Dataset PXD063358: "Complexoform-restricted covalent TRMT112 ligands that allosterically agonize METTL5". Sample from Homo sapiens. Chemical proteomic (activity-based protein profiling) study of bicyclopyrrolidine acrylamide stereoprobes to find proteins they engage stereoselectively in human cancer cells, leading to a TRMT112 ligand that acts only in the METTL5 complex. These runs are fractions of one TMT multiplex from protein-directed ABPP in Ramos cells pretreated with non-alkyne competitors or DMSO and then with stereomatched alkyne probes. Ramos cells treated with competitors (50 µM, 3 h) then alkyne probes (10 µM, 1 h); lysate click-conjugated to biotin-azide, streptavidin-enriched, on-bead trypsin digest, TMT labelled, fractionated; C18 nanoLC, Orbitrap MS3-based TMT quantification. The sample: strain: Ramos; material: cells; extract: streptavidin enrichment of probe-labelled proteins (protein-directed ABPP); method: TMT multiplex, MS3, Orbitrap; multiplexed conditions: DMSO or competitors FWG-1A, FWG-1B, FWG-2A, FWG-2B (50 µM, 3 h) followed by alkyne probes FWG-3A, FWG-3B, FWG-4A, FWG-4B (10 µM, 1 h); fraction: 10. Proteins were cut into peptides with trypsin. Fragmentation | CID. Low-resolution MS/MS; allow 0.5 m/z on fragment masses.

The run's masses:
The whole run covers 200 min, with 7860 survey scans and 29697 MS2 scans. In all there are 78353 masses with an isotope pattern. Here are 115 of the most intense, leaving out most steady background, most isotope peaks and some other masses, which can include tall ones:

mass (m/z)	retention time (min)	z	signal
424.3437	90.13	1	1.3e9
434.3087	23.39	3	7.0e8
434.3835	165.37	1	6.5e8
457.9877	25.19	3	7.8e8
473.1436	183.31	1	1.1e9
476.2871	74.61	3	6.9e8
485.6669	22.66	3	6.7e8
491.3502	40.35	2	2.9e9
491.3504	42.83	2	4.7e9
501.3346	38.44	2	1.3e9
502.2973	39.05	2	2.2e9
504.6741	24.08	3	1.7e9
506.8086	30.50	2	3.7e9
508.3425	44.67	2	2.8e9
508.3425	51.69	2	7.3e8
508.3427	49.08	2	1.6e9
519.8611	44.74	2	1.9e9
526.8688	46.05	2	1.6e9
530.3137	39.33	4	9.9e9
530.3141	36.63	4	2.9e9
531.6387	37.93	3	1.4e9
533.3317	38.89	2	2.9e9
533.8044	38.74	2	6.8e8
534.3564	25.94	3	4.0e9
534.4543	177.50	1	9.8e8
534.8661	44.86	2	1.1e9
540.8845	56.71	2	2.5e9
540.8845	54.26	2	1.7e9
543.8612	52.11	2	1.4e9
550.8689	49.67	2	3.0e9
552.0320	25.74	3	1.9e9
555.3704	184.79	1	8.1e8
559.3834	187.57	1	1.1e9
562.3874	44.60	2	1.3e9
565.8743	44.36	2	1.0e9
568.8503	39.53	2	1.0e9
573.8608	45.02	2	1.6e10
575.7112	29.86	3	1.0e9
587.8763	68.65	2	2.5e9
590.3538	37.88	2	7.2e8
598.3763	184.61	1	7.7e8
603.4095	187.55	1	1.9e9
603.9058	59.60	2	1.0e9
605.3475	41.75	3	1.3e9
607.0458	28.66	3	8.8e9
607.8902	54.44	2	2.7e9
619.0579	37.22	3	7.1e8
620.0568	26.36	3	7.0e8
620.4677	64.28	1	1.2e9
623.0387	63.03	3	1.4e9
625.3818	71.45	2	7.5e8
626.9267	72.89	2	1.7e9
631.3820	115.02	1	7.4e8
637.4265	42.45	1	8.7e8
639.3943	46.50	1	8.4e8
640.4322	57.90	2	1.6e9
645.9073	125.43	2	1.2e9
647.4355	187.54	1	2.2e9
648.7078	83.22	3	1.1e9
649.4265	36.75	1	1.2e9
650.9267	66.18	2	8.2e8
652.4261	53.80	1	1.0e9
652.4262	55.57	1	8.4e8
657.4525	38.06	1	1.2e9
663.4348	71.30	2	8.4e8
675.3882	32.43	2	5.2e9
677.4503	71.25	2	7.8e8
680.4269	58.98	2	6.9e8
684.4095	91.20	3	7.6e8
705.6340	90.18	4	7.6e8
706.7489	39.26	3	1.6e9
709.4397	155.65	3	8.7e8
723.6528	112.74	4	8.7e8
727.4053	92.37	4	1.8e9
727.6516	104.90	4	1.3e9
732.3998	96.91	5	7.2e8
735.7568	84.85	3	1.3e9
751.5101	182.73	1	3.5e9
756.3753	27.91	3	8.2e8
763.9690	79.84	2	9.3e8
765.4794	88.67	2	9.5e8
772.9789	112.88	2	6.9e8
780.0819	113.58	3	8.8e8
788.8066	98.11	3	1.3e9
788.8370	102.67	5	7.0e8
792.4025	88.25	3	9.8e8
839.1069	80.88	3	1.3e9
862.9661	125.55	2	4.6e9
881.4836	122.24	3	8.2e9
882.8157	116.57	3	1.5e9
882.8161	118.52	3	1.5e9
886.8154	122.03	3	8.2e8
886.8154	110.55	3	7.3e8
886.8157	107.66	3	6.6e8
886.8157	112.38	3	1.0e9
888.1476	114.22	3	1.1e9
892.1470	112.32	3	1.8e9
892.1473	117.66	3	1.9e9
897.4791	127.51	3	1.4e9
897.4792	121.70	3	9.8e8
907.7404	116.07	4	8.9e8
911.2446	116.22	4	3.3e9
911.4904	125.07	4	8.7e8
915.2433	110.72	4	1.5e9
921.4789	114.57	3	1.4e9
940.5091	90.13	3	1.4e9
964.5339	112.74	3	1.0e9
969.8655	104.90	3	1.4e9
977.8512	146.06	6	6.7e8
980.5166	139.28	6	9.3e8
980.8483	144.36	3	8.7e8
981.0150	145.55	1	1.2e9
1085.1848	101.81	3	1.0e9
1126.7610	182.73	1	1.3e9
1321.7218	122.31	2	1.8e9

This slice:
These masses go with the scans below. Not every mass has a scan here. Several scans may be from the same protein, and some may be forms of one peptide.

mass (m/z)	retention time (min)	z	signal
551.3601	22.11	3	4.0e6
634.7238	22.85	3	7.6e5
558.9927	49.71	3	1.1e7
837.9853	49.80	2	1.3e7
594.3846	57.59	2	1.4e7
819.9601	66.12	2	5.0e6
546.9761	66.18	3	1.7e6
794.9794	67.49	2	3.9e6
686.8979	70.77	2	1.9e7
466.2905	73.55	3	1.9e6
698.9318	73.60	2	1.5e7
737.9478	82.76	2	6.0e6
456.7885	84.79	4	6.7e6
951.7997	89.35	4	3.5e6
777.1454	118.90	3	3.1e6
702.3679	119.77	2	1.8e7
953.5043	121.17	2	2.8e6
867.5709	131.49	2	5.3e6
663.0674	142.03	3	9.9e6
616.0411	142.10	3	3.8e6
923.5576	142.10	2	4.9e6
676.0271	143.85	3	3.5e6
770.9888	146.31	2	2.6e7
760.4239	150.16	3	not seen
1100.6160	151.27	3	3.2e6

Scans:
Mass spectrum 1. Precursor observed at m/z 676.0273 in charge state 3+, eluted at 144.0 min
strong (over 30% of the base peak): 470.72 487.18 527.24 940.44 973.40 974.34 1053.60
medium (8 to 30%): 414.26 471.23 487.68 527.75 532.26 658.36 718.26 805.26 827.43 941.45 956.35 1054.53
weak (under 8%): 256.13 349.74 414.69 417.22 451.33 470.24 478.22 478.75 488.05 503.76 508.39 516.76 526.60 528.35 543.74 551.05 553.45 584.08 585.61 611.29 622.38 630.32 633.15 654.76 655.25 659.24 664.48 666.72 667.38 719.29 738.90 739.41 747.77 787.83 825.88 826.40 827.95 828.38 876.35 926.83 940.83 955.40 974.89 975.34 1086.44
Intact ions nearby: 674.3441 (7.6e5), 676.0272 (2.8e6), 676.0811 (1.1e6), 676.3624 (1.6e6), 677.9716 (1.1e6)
Sequence: (tmtpro)-FVFEIIPASWDQNR
Estimated probability: 0.99
Peak labels: {"b4^2": 414.26, "y3": 417.22, "b5^2": 470.72, "y8^2": 487.18, "b6^2": 527.24, "y4": 532.26, "y9^2": 543.74, "b8^2": 611.29, "y5": 718.26, "y5+i": 719.29, "y13^2": 787.83, "y6": 805.26, "b4": 827.43, "y7": 876.35, "b5": 940.44, "y8-H2O": 955.40, "y8-NH3": 956.35, "y8": 973.40, "y8+i": 974.34, "b6": 1053.60, "b6+i": 1054.53, "y9": 1086.44}

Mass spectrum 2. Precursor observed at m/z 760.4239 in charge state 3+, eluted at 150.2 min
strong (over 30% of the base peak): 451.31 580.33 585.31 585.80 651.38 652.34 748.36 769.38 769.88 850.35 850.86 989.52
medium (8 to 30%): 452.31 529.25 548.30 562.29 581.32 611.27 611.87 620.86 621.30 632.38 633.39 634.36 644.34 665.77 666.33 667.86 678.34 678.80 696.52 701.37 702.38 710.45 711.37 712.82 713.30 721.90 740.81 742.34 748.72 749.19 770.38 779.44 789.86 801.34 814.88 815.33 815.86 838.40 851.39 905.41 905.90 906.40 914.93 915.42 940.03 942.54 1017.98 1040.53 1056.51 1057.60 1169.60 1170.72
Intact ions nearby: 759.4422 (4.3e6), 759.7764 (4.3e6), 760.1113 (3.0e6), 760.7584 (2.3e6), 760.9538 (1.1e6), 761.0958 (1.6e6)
Sequence: (tmtpro)-LLTFYNLADC(cam)IAEK(tmtpro)
Estimated probability: 0.99
Peak labels: {"y1": 451.31, "y1+i": 452.31, "y2-H2O": 562.29, "y2": 580.33, "y2+i": 581.32, "b7^2": 585.31, "b8^2": 620.86, "b3": 632.38, "y3-H2O": 633.39, "y3-H2O+i": 634.36, "y3": 651.38, "y3+i": 652.34, "b9^2": 678.34, "b4": 779.44, "b11^2": 814.88, "b12^2": 850.86, "b13^2": 914.93, "b5": 942.54, "b6": 1056.51, "b7": 1169.60, "b7+i": 1170.72}

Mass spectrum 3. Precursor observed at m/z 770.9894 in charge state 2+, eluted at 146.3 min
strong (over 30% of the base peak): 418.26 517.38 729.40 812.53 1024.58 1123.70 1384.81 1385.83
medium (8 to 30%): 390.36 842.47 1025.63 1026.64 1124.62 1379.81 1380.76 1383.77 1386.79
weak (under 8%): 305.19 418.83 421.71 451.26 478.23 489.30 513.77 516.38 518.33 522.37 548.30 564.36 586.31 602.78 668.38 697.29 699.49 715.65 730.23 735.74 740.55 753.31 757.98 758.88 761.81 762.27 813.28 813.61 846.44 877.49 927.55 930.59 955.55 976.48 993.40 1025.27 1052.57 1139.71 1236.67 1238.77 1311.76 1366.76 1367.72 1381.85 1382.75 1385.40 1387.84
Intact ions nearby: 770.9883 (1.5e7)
Sequence: (tmtpro)-LVPDLLAIVQR
Estimated probability: 0.99
Peak labels: {"a1": 390.36, "b1": 418.26, "a2": 489.30, "b2": 517.38, "b2+i": 518.33, "y6": 699.49, "b4": 729.40, "b4+i": 730.23, "y7": 812.53, "b5": 842.47, "b6": 955.55, "y9": 1024.58, "b7": 1026.64, "y10": 1123.70, "y10+i": 1124.62, "b8": 1139.71, "b9": 1238.77, "b10": 1366.76, "b10+i": 1367.72}

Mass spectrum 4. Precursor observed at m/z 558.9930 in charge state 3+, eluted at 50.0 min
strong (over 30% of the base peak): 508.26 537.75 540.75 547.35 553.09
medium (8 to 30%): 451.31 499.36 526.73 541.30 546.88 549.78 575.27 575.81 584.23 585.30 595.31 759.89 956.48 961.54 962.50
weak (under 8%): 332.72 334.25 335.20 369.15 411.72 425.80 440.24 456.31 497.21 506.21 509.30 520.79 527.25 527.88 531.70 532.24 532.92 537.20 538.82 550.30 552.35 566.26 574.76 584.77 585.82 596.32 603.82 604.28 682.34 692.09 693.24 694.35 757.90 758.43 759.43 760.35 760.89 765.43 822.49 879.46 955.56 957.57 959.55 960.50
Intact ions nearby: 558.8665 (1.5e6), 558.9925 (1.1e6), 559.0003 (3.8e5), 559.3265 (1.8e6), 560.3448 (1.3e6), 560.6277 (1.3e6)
Sequence: (tmtpro)-YILAGGNSSGK(tmtpro)
Estimated probability: 0.99
Peak labels: {"y1": 451.31, "y2": 508.26, "y2+i": 509.30, "b8^2": 540.75, "precursor-H2O^3": 553.09, "b9-H2O^2": 575.27, "b9^2": 584.23, "y3": 595.31, "y3+i": 596.32, "y4": 682.34, "b3": 694.35, "b4": 765.43, "b5": 822.49, "b6": 879.46}

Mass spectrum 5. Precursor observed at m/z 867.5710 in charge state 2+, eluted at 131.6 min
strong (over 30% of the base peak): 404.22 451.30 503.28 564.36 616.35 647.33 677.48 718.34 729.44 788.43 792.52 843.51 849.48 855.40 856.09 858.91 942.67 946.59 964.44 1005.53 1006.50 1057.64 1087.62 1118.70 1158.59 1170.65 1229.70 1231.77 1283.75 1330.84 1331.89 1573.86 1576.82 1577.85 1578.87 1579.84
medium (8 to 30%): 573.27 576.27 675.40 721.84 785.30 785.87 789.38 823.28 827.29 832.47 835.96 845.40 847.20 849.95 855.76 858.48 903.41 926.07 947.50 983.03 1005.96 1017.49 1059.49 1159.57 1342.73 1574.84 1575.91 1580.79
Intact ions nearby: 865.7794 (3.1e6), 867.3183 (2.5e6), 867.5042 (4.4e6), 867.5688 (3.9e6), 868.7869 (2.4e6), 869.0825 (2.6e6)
Sequence: (tmtpro)-VVILNVDLLK(tmtpro)
Estimated probability: 0.99
Peak labels: {"b1": 404.22, "y1": 451.30, "b2": 503.28, "y2": 564.36, "b3": 616.35, "y3": 677.48, "b4": 729.44, "y4": 792.52, "b5": 843.51, "precursor-H2O^2": 858.91, "b6": 942.67, "y6": 1005.53, "b7": 1057.64, "y7": 1118.70, "b8": 1170.65, "y8": 1231.77, "b9": 1283.75, "y9": 1330.84, "y9+i": 1331.89}

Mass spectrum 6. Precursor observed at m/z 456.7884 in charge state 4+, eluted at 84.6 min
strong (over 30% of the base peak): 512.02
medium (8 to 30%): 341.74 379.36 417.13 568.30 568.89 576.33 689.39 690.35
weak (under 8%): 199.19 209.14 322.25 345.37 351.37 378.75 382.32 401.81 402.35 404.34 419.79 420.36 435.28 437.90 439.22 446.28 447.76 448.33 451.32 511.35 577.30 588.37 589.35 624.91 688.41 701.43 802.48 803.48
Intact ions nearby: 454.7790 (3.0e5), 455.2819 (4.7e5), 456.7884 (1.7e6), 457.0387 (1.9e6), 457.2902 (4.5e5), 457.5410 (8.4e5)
Sequence: (tmtpro)-VGDLILAHLHK(tmtpro)
Estimated probability: 0.99
Peak labels: {"y6^3": 341.74, "y3^2": 351.37, "y7^3": 379.36, "b5^2": 401.81, "b1": 404.34, "y8^3": 417.13, "y4^2": 419.79, "y1": 451.32, "y6^2": 512.02, "y7^2": 568.30, "b3": 576.33, "b3+i": 577.30, "y2": 588.37, "y2+i": 589.35, "b4": 689.39, "b4+i": 690.35, "y3": 701.43, "b5": 802.48, "b5+i": 803.48}

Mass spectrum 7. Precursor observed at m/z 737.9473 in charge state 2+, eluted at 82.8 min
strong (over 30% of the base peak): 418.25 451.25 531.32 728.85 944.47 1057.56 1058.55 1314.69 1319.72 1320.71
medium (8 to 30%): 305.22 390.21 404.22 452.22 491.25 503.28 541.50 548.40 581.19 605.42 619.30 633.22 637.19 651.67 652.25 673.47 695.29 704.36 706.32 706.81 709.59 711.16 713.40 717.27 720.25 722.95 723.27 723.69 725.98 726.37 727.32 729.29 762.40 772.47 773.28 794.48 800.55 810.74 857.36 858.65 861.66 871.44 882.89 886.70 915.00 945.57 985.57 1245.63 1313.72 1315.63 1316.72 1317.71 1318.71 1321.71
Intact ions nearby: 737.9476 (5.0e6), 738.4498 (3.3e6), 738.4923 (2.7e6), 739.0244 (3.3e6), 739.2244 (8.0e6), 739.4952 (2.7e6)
Sequence: (tmtpro)-IISGSPLGSLAR
Estimated probability: 0.99
Peak labels: {"a1": 390.21, "b1": 418.25, "y5 or a2": 503.28, "b2": 531.32, "y7": 713.40, "precursor-H2O^2": 728.85, "b5": 762.40, "y8": 800.55, "y9": 857.36, "y10": 944.47, "y10+i": 945.57, "y11": 1057.56, "y11+i": 1058.55}

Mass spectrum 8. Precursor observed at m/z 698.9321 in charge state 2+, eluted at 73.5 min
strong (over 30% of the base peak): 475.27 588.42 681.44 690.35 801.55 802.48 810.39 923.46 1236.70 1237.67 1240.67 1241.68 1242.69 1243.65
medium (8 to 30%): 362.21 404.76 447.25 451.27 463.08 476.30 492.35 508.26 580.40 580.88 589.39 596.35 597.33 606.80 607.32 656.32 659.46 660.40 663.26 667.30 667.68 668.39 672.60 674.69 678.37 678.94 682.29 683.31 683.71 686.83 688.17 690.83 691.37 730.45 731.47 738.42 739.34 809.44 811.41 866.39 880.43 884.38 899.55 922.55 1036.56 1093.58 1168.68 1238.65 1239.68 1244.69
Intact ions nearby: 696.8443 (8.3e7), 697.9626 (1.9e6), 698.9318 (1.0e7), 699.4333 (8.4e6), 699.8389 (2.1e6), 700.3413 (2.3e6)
Sequence: (tmtpro)-GLLAAAPGLGPR
Estimated probability: 0.99
Peak labels: {"b1": 362.21, "a2": 447.25, "b2": 475.27, "b3": 588.42, "y6": 596.35, "b4": 659.46, "y7": 667.30, "precursor-H2O^2": 690.35, "b5": 730.45, "y8": 738.42, "b6": 801.55, "y9": 809.44, "y10": 922.55}

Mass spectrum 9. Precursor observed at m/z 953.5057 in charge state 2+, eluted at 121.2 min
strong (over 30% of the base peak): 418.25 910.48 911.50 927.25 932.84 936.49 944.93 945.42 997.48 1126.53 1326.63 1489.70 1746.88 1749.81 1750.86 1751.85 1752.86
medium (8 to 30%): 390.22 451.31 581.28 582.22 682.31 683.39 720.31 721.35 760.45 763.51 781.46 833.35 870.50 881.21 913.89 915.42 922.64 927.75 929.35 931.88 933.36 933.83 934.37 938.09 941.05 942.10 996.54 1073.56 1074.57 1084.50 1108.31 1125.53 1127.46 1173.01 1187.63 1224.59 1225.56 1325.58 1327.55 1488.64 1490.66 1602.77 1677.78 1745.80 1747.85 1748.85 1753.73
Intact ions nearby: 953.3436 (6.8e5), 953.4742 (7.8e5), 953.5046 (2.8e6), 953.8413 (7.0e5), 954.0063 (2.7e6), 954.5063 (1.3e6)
Sequence: (tmtpro)-LYTVEYLSNMVGGR
Estimated probability: 0.99
Peak labels: {"a1": 390.22, "b1": 418.25, "b2": 581.28, "b3": 682.31, "y7": 720.31, "b4-H2O": 763.51, "b4": 781.46, "y8": 833.35, "b5": 910.48, "precursor-NH3^2": 945.42, "y9": 996.54, "b6": 1073.56, "y10": 1125.53, "y11": 1224.59, "y12": 1325.58, "y13": 1488.64}

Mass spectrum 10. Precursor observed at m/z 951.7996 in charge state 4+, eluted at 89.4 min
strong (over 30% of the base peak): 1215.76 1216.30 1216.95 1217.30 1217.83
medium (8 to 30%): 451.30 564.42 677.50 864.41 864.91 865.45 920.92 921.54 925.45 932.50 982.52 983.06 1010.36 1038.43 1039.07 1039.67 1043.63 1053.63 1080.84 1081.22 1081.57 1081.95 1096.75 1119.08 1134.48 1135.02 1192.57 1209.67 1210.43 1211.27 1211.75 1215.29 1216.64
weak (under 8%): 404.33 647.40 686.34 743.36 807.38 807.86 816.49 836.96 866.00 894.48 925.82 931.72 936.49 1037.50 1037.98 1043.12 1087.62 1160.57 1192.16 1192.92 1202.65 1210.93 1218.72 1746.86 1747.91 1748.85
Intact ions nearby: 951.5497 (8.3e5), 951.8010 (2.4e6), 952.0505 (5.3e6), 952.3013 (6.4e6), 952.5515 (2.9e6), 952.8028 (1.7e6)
Sequence: (tmtpro)-VNEYK(tmtpro)ENQNIAYVSLRPAQTTVLIK(tmtpro)
Estimated probability: 0.99
Peak labels: {"b1": 404.33, "y1": 451.30, "y2": 564.42, "b3": 647.40, "y3": 677.50, "b6^2": 686.34, "b7^2": 743.36, "y12^2": 816.49, "b9^2": 864.41, "b10^2": 920.92, "y15^2": 983.06, "b21^3": 1010.36, "b12^2": 1038.43, "y16^2": 1039.07, "b22^3": 1043.63, "y22^3": 1053.63, "b23^3": 1081.22, "y24^3": 1134.48, "y19^2": 1217.30}

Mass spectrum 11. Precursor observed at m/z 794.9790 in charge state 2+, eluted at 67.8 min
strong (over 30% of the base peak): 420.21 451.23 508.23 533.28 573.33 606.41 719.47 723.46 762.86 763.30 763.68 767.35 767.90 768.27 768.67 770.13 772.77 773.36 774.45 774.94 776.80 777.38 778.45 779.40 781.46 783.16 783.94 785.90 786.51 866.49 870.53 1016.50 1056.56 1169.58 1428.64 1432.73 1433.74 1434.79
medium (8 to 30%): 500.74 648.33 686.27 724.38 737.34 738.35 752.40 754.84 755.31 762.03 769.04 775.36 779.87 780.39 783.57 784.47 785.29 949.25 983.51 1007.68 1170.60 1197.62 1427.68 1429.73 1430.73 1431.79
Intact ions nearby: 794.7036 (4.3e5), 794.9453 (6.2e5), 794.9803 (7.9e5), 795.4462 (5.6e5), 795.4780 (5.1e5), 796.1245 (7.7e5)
Sequence: (tmtpro)-STLLFSQGK(tmtpro)
Estimated probability: 0.99
Peak labels: {"y1": 451.23, "y2": 508.23, "b3": 606.41, "b4": 719.47, "y4": 723.46, "y4+i": 724.38, "precursor-H2O^2": 785.90, "b5": 866.49, "y5": 870.53, "y6": 983.51, "y8": 1197.62}

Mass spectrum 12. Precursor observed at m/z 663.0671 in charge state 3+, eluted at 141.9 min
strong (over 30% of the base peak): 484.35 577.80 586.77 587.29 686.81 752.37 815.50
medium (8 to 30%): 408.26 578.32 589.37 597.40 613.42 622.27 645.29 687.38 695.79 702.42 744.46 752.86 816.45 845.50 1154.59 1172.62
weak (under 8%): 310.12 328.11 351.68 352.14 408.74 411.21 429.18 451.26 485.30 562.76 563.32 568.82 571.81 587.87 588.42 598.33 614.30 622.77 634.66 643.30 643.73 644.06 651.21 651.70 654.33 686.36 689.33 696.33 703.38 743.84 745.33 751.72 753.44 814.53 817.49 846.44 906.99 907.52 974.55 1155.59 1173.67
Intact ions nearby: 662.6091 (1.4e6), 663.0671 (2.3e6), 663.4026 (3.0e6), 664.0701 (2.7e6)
Sequence: (tmtpro)-VNALLPTETFIPVIR
Estimated probability: 0.99
Peak labels: {"b5^2": 408.26, "y4": 484.35, "y4+i": 485.30, "b8^2": 571.81, "y10-H2O^2": 577.80, "y10^2": 586.77, "b3": 589.37, "y5": 597.40, "y5+i": 598.33, "b9-H2O^2": 613.42, "b9^2": 622.27, "y11^2": 643.30, "b10-H2O^2": 686.81, "b10^2": 695.79, "b4": 702.42, "b4+i": 703.38, "y6": 744.46, "y6+i": 745.33, "b11^2": 752.37, "b5": 815.50, "b5+i": 816.45, "y7": 845.50, "y7+i": 846.44, "b14^2": 906.99, "y8": 974.55, "y10-H2O": 1154.59, "y10": 1172.62, "y10+i": 1173.67}

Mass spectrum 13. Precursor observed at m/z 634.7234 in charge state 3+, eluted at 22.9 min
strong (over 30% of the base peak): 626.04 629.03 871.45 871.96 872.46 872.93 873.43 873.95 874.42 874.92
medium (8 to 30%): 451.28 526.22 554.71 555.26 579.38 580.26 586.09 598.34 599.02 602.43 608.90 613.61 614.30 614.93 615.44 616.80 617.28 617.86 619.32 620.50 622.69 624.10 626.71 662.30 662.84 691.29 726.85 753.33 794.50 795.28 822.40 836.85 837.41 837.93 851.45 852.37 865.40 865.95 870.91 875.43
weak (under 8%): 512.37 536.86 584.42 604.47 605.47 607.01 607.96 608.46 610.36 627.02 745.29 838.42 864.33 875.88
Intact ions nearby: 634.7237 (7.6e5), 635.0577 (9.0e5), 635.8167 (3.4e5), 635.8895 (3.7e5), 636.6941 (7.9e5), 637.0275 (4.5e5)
Sequence: (tmtpro)-GK(tmtpro)GSLGSQGAK(tmtpro)
Estimated probability: 0.90
Peak labels: {"y1": 451.28, "y8^2 or b5^2": 526.22, "y9^2 or b6^2": 554.71, "y3": 579.38, "y3+i": 580.26, "b7^2": 598.34, "precursor-H2O^3": 629.03, "b8^2": 662.30, "y5 or b2": 794.50, "y6 or b3": 851.45}

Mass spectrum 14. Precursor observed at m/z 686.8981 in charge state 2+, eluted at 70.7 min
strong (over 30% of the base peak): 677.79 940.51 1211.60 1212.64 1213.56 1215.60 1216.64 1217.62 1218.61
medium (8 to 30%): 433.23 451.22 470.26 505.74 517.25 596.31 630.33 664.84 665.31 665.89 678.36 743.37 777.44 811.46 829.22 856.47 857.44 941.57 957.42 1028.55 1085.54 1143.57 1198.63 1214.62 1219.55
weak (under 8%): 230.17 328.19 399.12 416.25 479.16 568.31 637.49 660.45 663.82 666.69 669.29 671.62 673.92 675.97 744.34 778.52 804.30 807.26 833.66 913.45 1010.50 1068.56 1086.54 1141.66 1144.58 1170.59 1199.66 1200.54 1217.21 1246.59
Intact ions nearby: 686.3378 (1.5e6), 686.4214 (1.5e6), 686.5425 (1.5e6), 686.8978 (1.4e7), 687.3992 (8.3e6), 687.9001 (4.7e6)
Sequence: (tmtpro)-QYFITAGLR
Estimated probability: 0.99
Peak labels: {"y3-NH3": 328.19, "y4-NH3": 399.12, "y4": 416.25, "b1": 433.23, "y5": 517.25, "a2": 568.31, "b2": 596.31, "y6": 630.33, "precursor-H2O^2": 677.79, "b3": 743.37, "b3+i": 744.34, "y7": 777.44, "y7+i": 778.52, "b4": 856.47, "b4+i": 857.44, "y8": 940.51, "y8+i": 941.57, "b5": 957.42, "b6-H2O": 1010.50, "b6": 1028.55, "b7-NH3": 1068.56, "b7": 1085.54, "b7+i": 1086.54, "a8": 1170.59, "b8": 1198.63, "b8+i": 1199.66}

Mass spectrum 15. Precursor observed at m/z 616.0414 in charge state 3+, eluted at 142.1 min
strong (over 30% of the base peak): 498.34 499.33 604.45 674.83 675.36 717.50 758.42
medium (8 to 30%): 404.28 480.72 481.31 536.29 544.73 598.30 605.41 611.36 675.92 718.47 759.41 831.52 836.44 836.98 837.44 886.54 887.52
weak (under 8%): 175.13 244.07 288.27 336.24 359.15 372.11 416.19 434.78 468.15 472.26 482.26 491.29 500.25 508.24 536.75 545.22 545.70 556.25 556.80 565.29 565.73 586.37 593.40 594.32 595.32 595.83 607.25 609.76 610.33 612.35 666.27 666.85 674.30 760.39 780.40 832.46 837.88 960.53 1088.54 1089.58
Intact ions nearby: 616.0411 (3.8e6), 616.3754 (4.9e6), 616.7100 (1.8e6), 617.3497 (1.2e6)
Sequence: (tmtpro)-VSLLNEQFLPLIR
Estimated probability: 0.99
Peak labels: {"y1": 175.13, "y2": 288.27, "b1": 404.28, "b6^2": 480.72, "b2": 491.29, "y4": 498.34, "y4+i": 499.33, "y8^2": 508.24, "b7-H2O^2 or b7-NH3^2": 536.29, "b7^2": 544.73, "y9^2": 565.29, "b3-H2O": 586.37, "y5-H2O": 593.40, "b3": 604.45, "b3+i": 605.41, "y5": 611.36, "y5+i": 612.35, "b9^2": 675.36, "b4": 717.50, "b4+i": 718.47, "y6": 758.42, "y6+i": 759.41, "b5": 831.52, "b5+i": 832.46, "b12^2": 836.98, "y7": 886.54, "b6": 960.53, "b7": 1088.54}

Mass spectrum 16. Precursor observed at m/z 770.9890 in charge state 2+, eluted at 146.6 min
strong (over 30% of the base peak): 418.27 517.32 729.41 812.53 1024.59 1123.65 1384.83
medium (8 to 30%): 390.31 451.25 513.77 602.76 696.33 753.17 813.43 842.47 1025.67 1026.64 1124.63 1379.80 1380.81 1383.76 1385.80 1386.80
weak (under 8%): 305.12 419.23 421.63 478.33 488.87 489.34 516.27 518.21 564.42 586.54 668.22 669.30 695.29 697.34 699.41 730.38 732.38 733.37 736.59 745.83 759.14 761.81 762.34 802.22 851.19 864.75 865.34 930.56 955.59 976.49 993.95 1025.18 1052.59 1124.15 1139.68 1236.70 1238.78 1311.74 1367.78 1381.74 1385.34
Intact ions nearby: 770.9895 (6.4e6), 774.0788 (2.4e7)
The same precursor as scan 3 and at about the same time. Shared peaks include that scan's b6, b7, b8, b9, y6, y7, y9 and y10.
Sequence: (tmtpro)-LVPDLLAIVQR
Estimated probability: 0.99
Peak labels: {"a1": 390.31, "b1": 418.27, "b1+i": 419.23, "a2": 489.34, "b2": 517.32, "b2+i": 518.21, "y6": 699.41, "b4": 729.41, "b4+i": 730.38, "y7": 812.53, "y7+i": 813.43, "b5": 842.47, "b6": 955.59, "y9": 1024.59, "b7": 1026.64, "y10": 1123.65, "b8": 1139.68, "b9": 1238.78}

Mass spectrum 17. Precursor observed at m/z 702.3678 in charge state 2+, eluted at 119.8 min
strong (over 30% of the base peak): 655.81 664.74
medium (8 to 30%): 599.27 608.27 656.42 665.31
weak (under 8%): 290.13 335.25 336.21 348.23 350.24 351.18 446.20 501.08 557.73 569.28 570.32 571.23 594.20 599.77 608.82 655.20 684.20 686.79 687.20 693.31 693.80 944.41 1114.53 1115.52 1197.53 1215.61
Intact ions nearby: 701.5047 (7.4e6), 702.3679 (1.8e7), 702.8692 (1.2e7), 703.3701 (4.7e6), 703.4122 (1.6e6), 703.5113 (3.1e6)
Sequence: (tmtpro)-FQC(cam)GFGLTIG
Estimated probability: 0.90
Peak labels: {"y3": 290.13, "precursor-H2O^2": 693.31, "b5": 944.41, "b7": 1114.53, "b7+i": 1115.52, "b8-H2O": 1197.53, "b8": 1215.61}

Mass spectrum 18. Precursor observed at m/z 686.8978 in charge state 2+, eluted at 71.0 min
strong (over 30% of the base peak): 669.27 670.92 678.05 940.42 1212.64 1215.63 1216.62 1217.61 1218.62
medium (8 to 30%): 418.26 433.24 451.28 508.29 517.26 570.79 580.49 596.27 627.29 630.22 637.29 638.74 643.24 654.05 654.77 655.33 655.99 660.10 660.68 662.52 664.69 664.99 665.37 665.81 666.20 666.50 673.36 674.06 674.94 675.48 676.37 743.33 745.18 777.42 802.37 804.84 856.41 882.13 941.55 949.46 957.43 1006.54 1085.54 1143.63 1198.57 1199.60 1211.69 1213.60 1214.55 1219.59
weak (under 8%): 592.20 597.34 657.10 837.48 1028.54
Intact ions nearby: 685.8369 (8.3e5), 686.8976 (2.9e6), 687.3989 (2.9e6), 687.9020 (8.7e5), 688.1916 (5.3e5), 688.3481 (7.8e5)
The same precursor as scan 14 and at about the same time. The peaks in common include scan 14's b5, b6, b7, b8, y5, y6, y7 and y8.
Sequence: (tmtpro)-QYFITAGLR
Estimated probability: 0.99
Peak labels: {"b1": 433.24, "y5": 517.26, "b2": 596.27, "b2+i": 597.34, "y6": 630.22, "precursor-H2O^2": 678.05, "b3": 743.33, "y7": 777.42, "b4": 856.41, "y8": 940.42, "y8+i": 941.55, "b5": 957.43, "b6": 1028.54, "b7": 1085.54, "b8": 1198.57, "b8+i": 1199.60}

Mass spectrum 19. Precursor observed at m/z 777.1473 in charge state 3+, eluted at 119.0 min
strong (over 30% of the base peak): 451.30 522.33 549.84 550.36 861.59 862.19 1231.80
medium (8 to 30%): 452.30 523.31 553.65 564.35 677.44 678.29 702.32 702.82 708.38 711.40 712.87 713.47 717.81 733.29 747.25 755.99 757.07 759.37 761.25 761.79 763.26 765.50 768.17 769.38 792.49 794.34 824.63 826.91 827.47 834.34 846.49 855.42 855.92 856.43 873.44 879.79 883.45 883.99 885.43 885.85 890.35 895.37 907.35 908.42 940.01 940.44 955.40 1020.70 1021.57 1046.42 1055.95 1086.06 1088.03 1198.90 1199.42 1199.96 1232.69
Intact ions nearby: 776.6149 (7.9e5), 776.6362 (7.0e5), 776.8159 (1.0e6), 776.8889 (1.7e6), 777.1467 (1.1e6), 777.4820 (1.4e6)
Sequence: (tmtpro)-K(tmtpro)FVDPSAALDLLK(tmtpro)
Estimated probability: 0.99
Peak labels: {"y1": 451.30, "y1+i": 452.30, "b4^2": 549.84, "y2": 564.35, "y3 or b7^2": 677.44, "b8^2": 712.87, "y4": 792.49, "b10^2": 826.91, "b11^2": 883.45, "b12^2": 940.01, "y9": 1231.80, "y9+i": 1232.69}

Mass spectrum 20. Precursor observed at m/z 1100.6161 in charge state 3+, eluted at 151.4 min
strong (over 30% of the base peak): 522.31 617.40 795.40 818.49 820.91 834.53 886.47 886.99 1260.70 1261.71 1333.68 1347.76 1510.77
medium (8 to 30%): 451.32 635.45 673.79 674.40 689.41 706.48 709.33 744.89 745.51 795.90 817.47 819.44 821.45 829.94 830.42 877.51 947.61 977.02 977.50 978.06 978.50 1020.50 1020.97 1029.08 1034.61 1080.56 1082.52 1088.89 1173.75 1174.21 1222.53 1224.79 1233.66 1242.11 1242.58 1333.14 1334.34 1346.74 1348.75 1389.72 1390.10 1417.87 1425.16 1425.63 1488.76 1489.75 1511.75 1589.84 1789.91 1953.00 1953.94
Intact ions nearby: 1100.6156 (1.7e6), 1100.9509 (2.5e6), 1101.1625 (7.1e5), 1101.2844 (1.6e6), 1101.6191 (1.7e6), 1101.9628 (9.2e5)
Sequence: (tmtpro)-VSVVEPGNFIAATSLYSPESIQAIAK(tmtpro)
Estimated probability: 0.99
Peak labels: {"y1": 451.32, "y2": 522.31, "y3-H2O": 617.40, "y3": 635.45, "b4": 689.41, "y4": 706.48, "b11^2": 709.33, "b12^2": 744.89, "b13^2": 795.40, "y5-NH3": 817.47, "b5": 818.49, "b5+i": 819.44, "b14-H2O^2": 829.94, "y5": 834.53, "b15-H2O^2": 886.47, "y6": 947.61, "b16^2": 977.02, "b17^2": 1020.50, "y7": 1034.61, "b21-H2O^2": 1224.79, "b9 or b21^2": 1233.66, "y21^2": 1242.11, "y9": 1260.70, "y9+i": 1261.71, "b23^2": 1333.68, "b10": 1346.74, "y10": 1347.76, "y10+i": 1348.75, "b24^2": 1390.10, "b11": 1417.87, "b25^2": 1425.16, "b12": 1488.76, "b12+i": 1489.75, "y11": 1510.77, "y11+i": 1511.75, "b13": 1589.84, "b15": 1789.91, "b16": 1953.00}

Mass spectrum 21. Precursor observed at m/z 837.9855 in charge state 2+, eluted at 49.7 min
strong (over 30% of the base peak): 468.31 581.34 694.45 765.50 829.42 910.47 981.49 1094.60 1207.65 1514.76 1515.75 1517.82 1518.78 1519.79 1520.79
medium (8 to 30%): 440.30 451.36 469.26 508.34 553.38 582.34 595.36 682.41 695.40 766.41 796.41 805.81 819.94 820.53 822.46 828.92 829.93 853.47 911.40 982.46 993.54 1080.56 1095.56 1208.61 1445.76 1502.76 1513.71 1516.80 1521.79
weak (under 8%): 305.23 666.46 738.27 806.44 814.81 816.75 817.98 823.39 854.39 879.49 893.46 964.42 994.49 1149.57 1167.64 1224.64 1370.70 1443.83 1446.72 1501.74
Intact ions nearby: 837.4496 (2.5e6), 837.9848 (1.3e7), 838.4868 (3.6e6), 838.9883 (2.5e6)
The same neutral mass as scan 4, at another charge and at about the same time. Shared peaks include that scan's b3, b4, b5, b6, y1, y2, y3 and y4.
Sequence: (tmtpro)-YILAGGNSSGK(tmtpro)
Estimated probability: 0.99
Peak labels: {"a1": 440.30, "y1": 451.36, "b1": 468.31, "b1+i": 469.26, "y2": 508.34, "a2": 553.38, "b2": 581.34, "b2+i": 582.34, "y3": 595.36, "a3": 666.46, "y4": 682.41, "b3": 694.45, "b3+i": 695.40, "b4": 765.50, "b4+i": 766.41, "y5": 796.41, "b5": 822.46, "b5+i": 823.39, "precursor-H2O^2": 828.92, "y6": 853.47, "y6+i": 854.39, "b6": 879.49, "y7-NH3": 893.46, "y7": 910.47, "y7+i": 911.40, "y8-NH3": 964.42, "y8": 981.49, "y8+i": 982.46, "b7": 993.54, "b7+i": 994.49, "b8": 1080.56, "y9": 1094.60, "y9+i": 1095.56, "b9-H2O": 1149.57, "b9": 1167.64, "y10": 1207.65, "y10+i": 1208.61, "b10": 1224.64}

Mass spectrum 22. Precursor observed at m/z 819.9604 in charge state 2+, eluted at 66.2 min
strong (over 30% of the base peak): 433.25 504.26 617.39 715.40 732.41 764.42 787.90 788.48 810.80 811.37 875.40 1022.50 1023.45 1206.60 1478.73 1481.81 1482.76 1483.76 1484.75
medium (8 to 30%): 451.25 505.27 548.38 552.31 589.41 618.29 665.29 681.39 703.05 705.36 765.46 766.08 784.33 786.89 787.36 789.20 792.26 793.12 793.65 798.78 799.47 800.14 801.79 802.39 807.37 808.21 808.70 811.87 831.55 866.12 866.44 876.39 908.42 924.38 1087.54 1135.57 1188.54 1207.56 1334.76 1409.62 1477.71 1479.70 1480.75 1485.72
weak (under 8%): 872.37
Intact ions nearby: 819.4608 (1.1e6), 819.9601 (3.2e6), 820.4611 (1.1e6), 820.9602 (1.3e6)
Sequence: (tmtpro)-QAIFC(cam)YTK(tmtpro)
Estimated probability: 0.99
Peak labels: {"b1": 433.25, "y1": 451.25, "b2": 504.26, "b2+i": 505.27, "y2": 552.31, "a3": 589.41, "b3": 617.39, "b3+i": 618.29, "y3": 715.40, "b4": 764.42, "b4+i": 765.46, "precursor-H2O^2": 810.80, "y4": 875.40, "y4+i": 876.39, "b5": 924.38, "y5": 1022.50, "y5+i": 1023.45, "b6": 1087.54, "y6": 1135.57, "b7": 1188.54, "y7": 1206.60, "y7+i": 1207.56}

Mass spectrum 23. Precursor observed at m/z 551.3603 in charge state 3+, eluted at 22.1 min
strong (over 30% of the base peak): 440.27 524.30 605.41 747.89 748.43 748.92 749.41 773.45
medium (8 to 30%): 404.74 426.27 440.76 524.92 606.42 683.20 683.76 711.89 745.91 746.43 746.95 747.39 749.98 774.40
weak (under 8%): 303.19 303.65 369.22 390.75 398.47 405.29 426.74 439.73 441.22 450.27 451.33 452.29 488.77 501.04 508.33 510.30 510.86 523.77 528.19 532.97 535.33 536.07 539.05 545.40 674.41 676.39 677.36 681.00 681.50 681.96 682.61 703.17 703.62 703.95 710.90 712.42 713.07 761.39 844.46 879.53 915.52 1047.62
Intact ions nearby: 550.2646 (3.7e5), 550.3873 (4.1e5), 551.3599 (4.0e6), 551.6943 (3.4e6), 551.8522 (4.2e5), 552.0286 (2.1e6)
Sequence: (tmtpro)-K(tmtpro)AAPAPGK(tmtpro)
Estimated probability: 0.99
Peak labels: {"b2^2": 404.74, "b3^2": 440.27, "y1": 451.33, "y1+i": 452.29, "b4^2": 488.77, "y2": 508.33, "b5^2": 524.30, "y3": 605.41, "y3+i": 606.42, "y4": 676.39, "y4+i": 677.36, "y5": 773.45, "y5+i": 774.40, "y6": 844.46, "b3": 879.53, "y7": 915.52, "b5": 1047.62}

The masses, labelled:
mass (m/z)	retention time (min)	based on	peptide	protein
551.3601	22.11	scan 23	(tmtpro)-K(tmtpro)AAPAPGK(tmtpro)	TCOF1
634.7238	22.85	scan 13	(tmtpro)-GK(tmtpro)GSLGSQGAK(tmtpro)	TCOF1
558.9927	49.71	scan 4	(tmtpro)-YILAGGNSSGK(tmtpro)	WDR76
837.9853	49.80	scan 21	(tmtpro)-YILAGGNSSGK(tmtpro)	WDR76
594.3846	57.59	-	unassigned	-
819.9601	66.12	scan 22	(tmtpro)-QAIFC(cam)YTK(tmtpro)	GTF3C3
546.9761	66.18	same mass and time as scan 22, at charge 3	(tmtpro)-QAIFC(cam)YTK(tmtpro)	GTF3C3
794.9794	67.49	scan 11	(tmtpro)-STLLFSQGK(tmtpro)	GTF3C3
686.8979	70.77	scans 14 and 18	(tmtpro)-QYFITAGLR	WDR76
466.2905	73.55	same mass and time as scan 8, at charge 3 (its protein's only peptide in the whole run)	(tmtpro)-GLLAAAPGLGPR	CXorf38 (rests on one peptide)
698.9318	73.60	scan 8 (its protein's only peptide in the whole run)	(tmtpro)-GLLAAAPGLGPR	CXorf38 (rests on one peptide)
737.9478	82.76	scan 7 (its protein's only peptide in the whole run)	(tmtpro)-IISGSPLGSLAR	CARD11 (rests on one peptide)
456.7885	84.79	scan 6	(tmtpro)-VGDLILAHLHK(tmtpro)	GLE1
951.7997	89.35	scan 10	(tmtpro)-VNEYK(tmtpro)ENQNIAYVSLRPAQTTVLIK(tmtpro)	WDR76
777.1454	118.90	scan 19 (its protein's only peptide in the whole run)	(tmtpro)-K(tmtpro)FVDPSAALDLLK(tmtpro)	USP28 (rests on one peptide)
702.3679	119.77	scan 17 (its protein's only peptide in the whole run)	(tmtpro)-FQC(cam)GFGLTIG	TOMM40 (rests on one peptide)
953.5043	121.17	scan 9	(tmtpro)-LYTVEYLSNMVGGR	BLMH
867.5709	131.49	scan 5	(tmtpro)-VVILNVDLLK(tmtpro)	PDCD11
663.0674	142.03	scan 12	(tmtpro)-VNALLPTETFIPVIR	HEATR1
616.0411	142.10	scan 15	(tmtpro)-VSLLNEQFLPLIR	HEATR1
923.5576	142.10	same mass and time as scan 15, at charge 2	(tmtpro)-VSLLNEQFLPLIR	HEATR1
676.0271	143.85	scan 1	(tmtpro)-FVFEIIPASWDQNR	ARHGAP25
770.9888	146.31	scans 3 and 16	(tmtpro)-LVPDLLAIVQR	HEATR1
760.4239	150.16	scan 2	(tmtpro)-LLTFYNLADC(cam)IAEK(tmtpro)	HEATR1
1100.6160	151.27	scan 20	(tmtpro)-VSVVEPGNFIAATSLYSPESIQAIAK(tmtpro)	BDH1

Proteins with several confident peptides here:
- Scans 2, 3, 12, 15 and 16: 4 peptides of HEAT repeat-containing protein 1 (HEATR1, Q9H583). These scans cover residues 418-430, 1591-1605, 1644-1654 and 1933-1946 of its 2144 residues.
- Scans 4, 10, 14, 18 and 21: 3 peptides of WD repeat-containing protein 76 (WDR76, Q9H967). These scans cover residues 21-45, 462-470 and 606-616 of its 626 residues.
- Scans 11 and 22: 2 peptides of General transcription factor 3C polypeptide 3 (GTF3C3, Q9Y5Q9). These scans cover residues 235-242 and 540-548 of its 886 residues.
- Scans 13 and 23: 2 peptides of Treacle protein (TCOF1, Q13428). These scans cover residues 237-244 and 1404-1414 of its 1488 residues.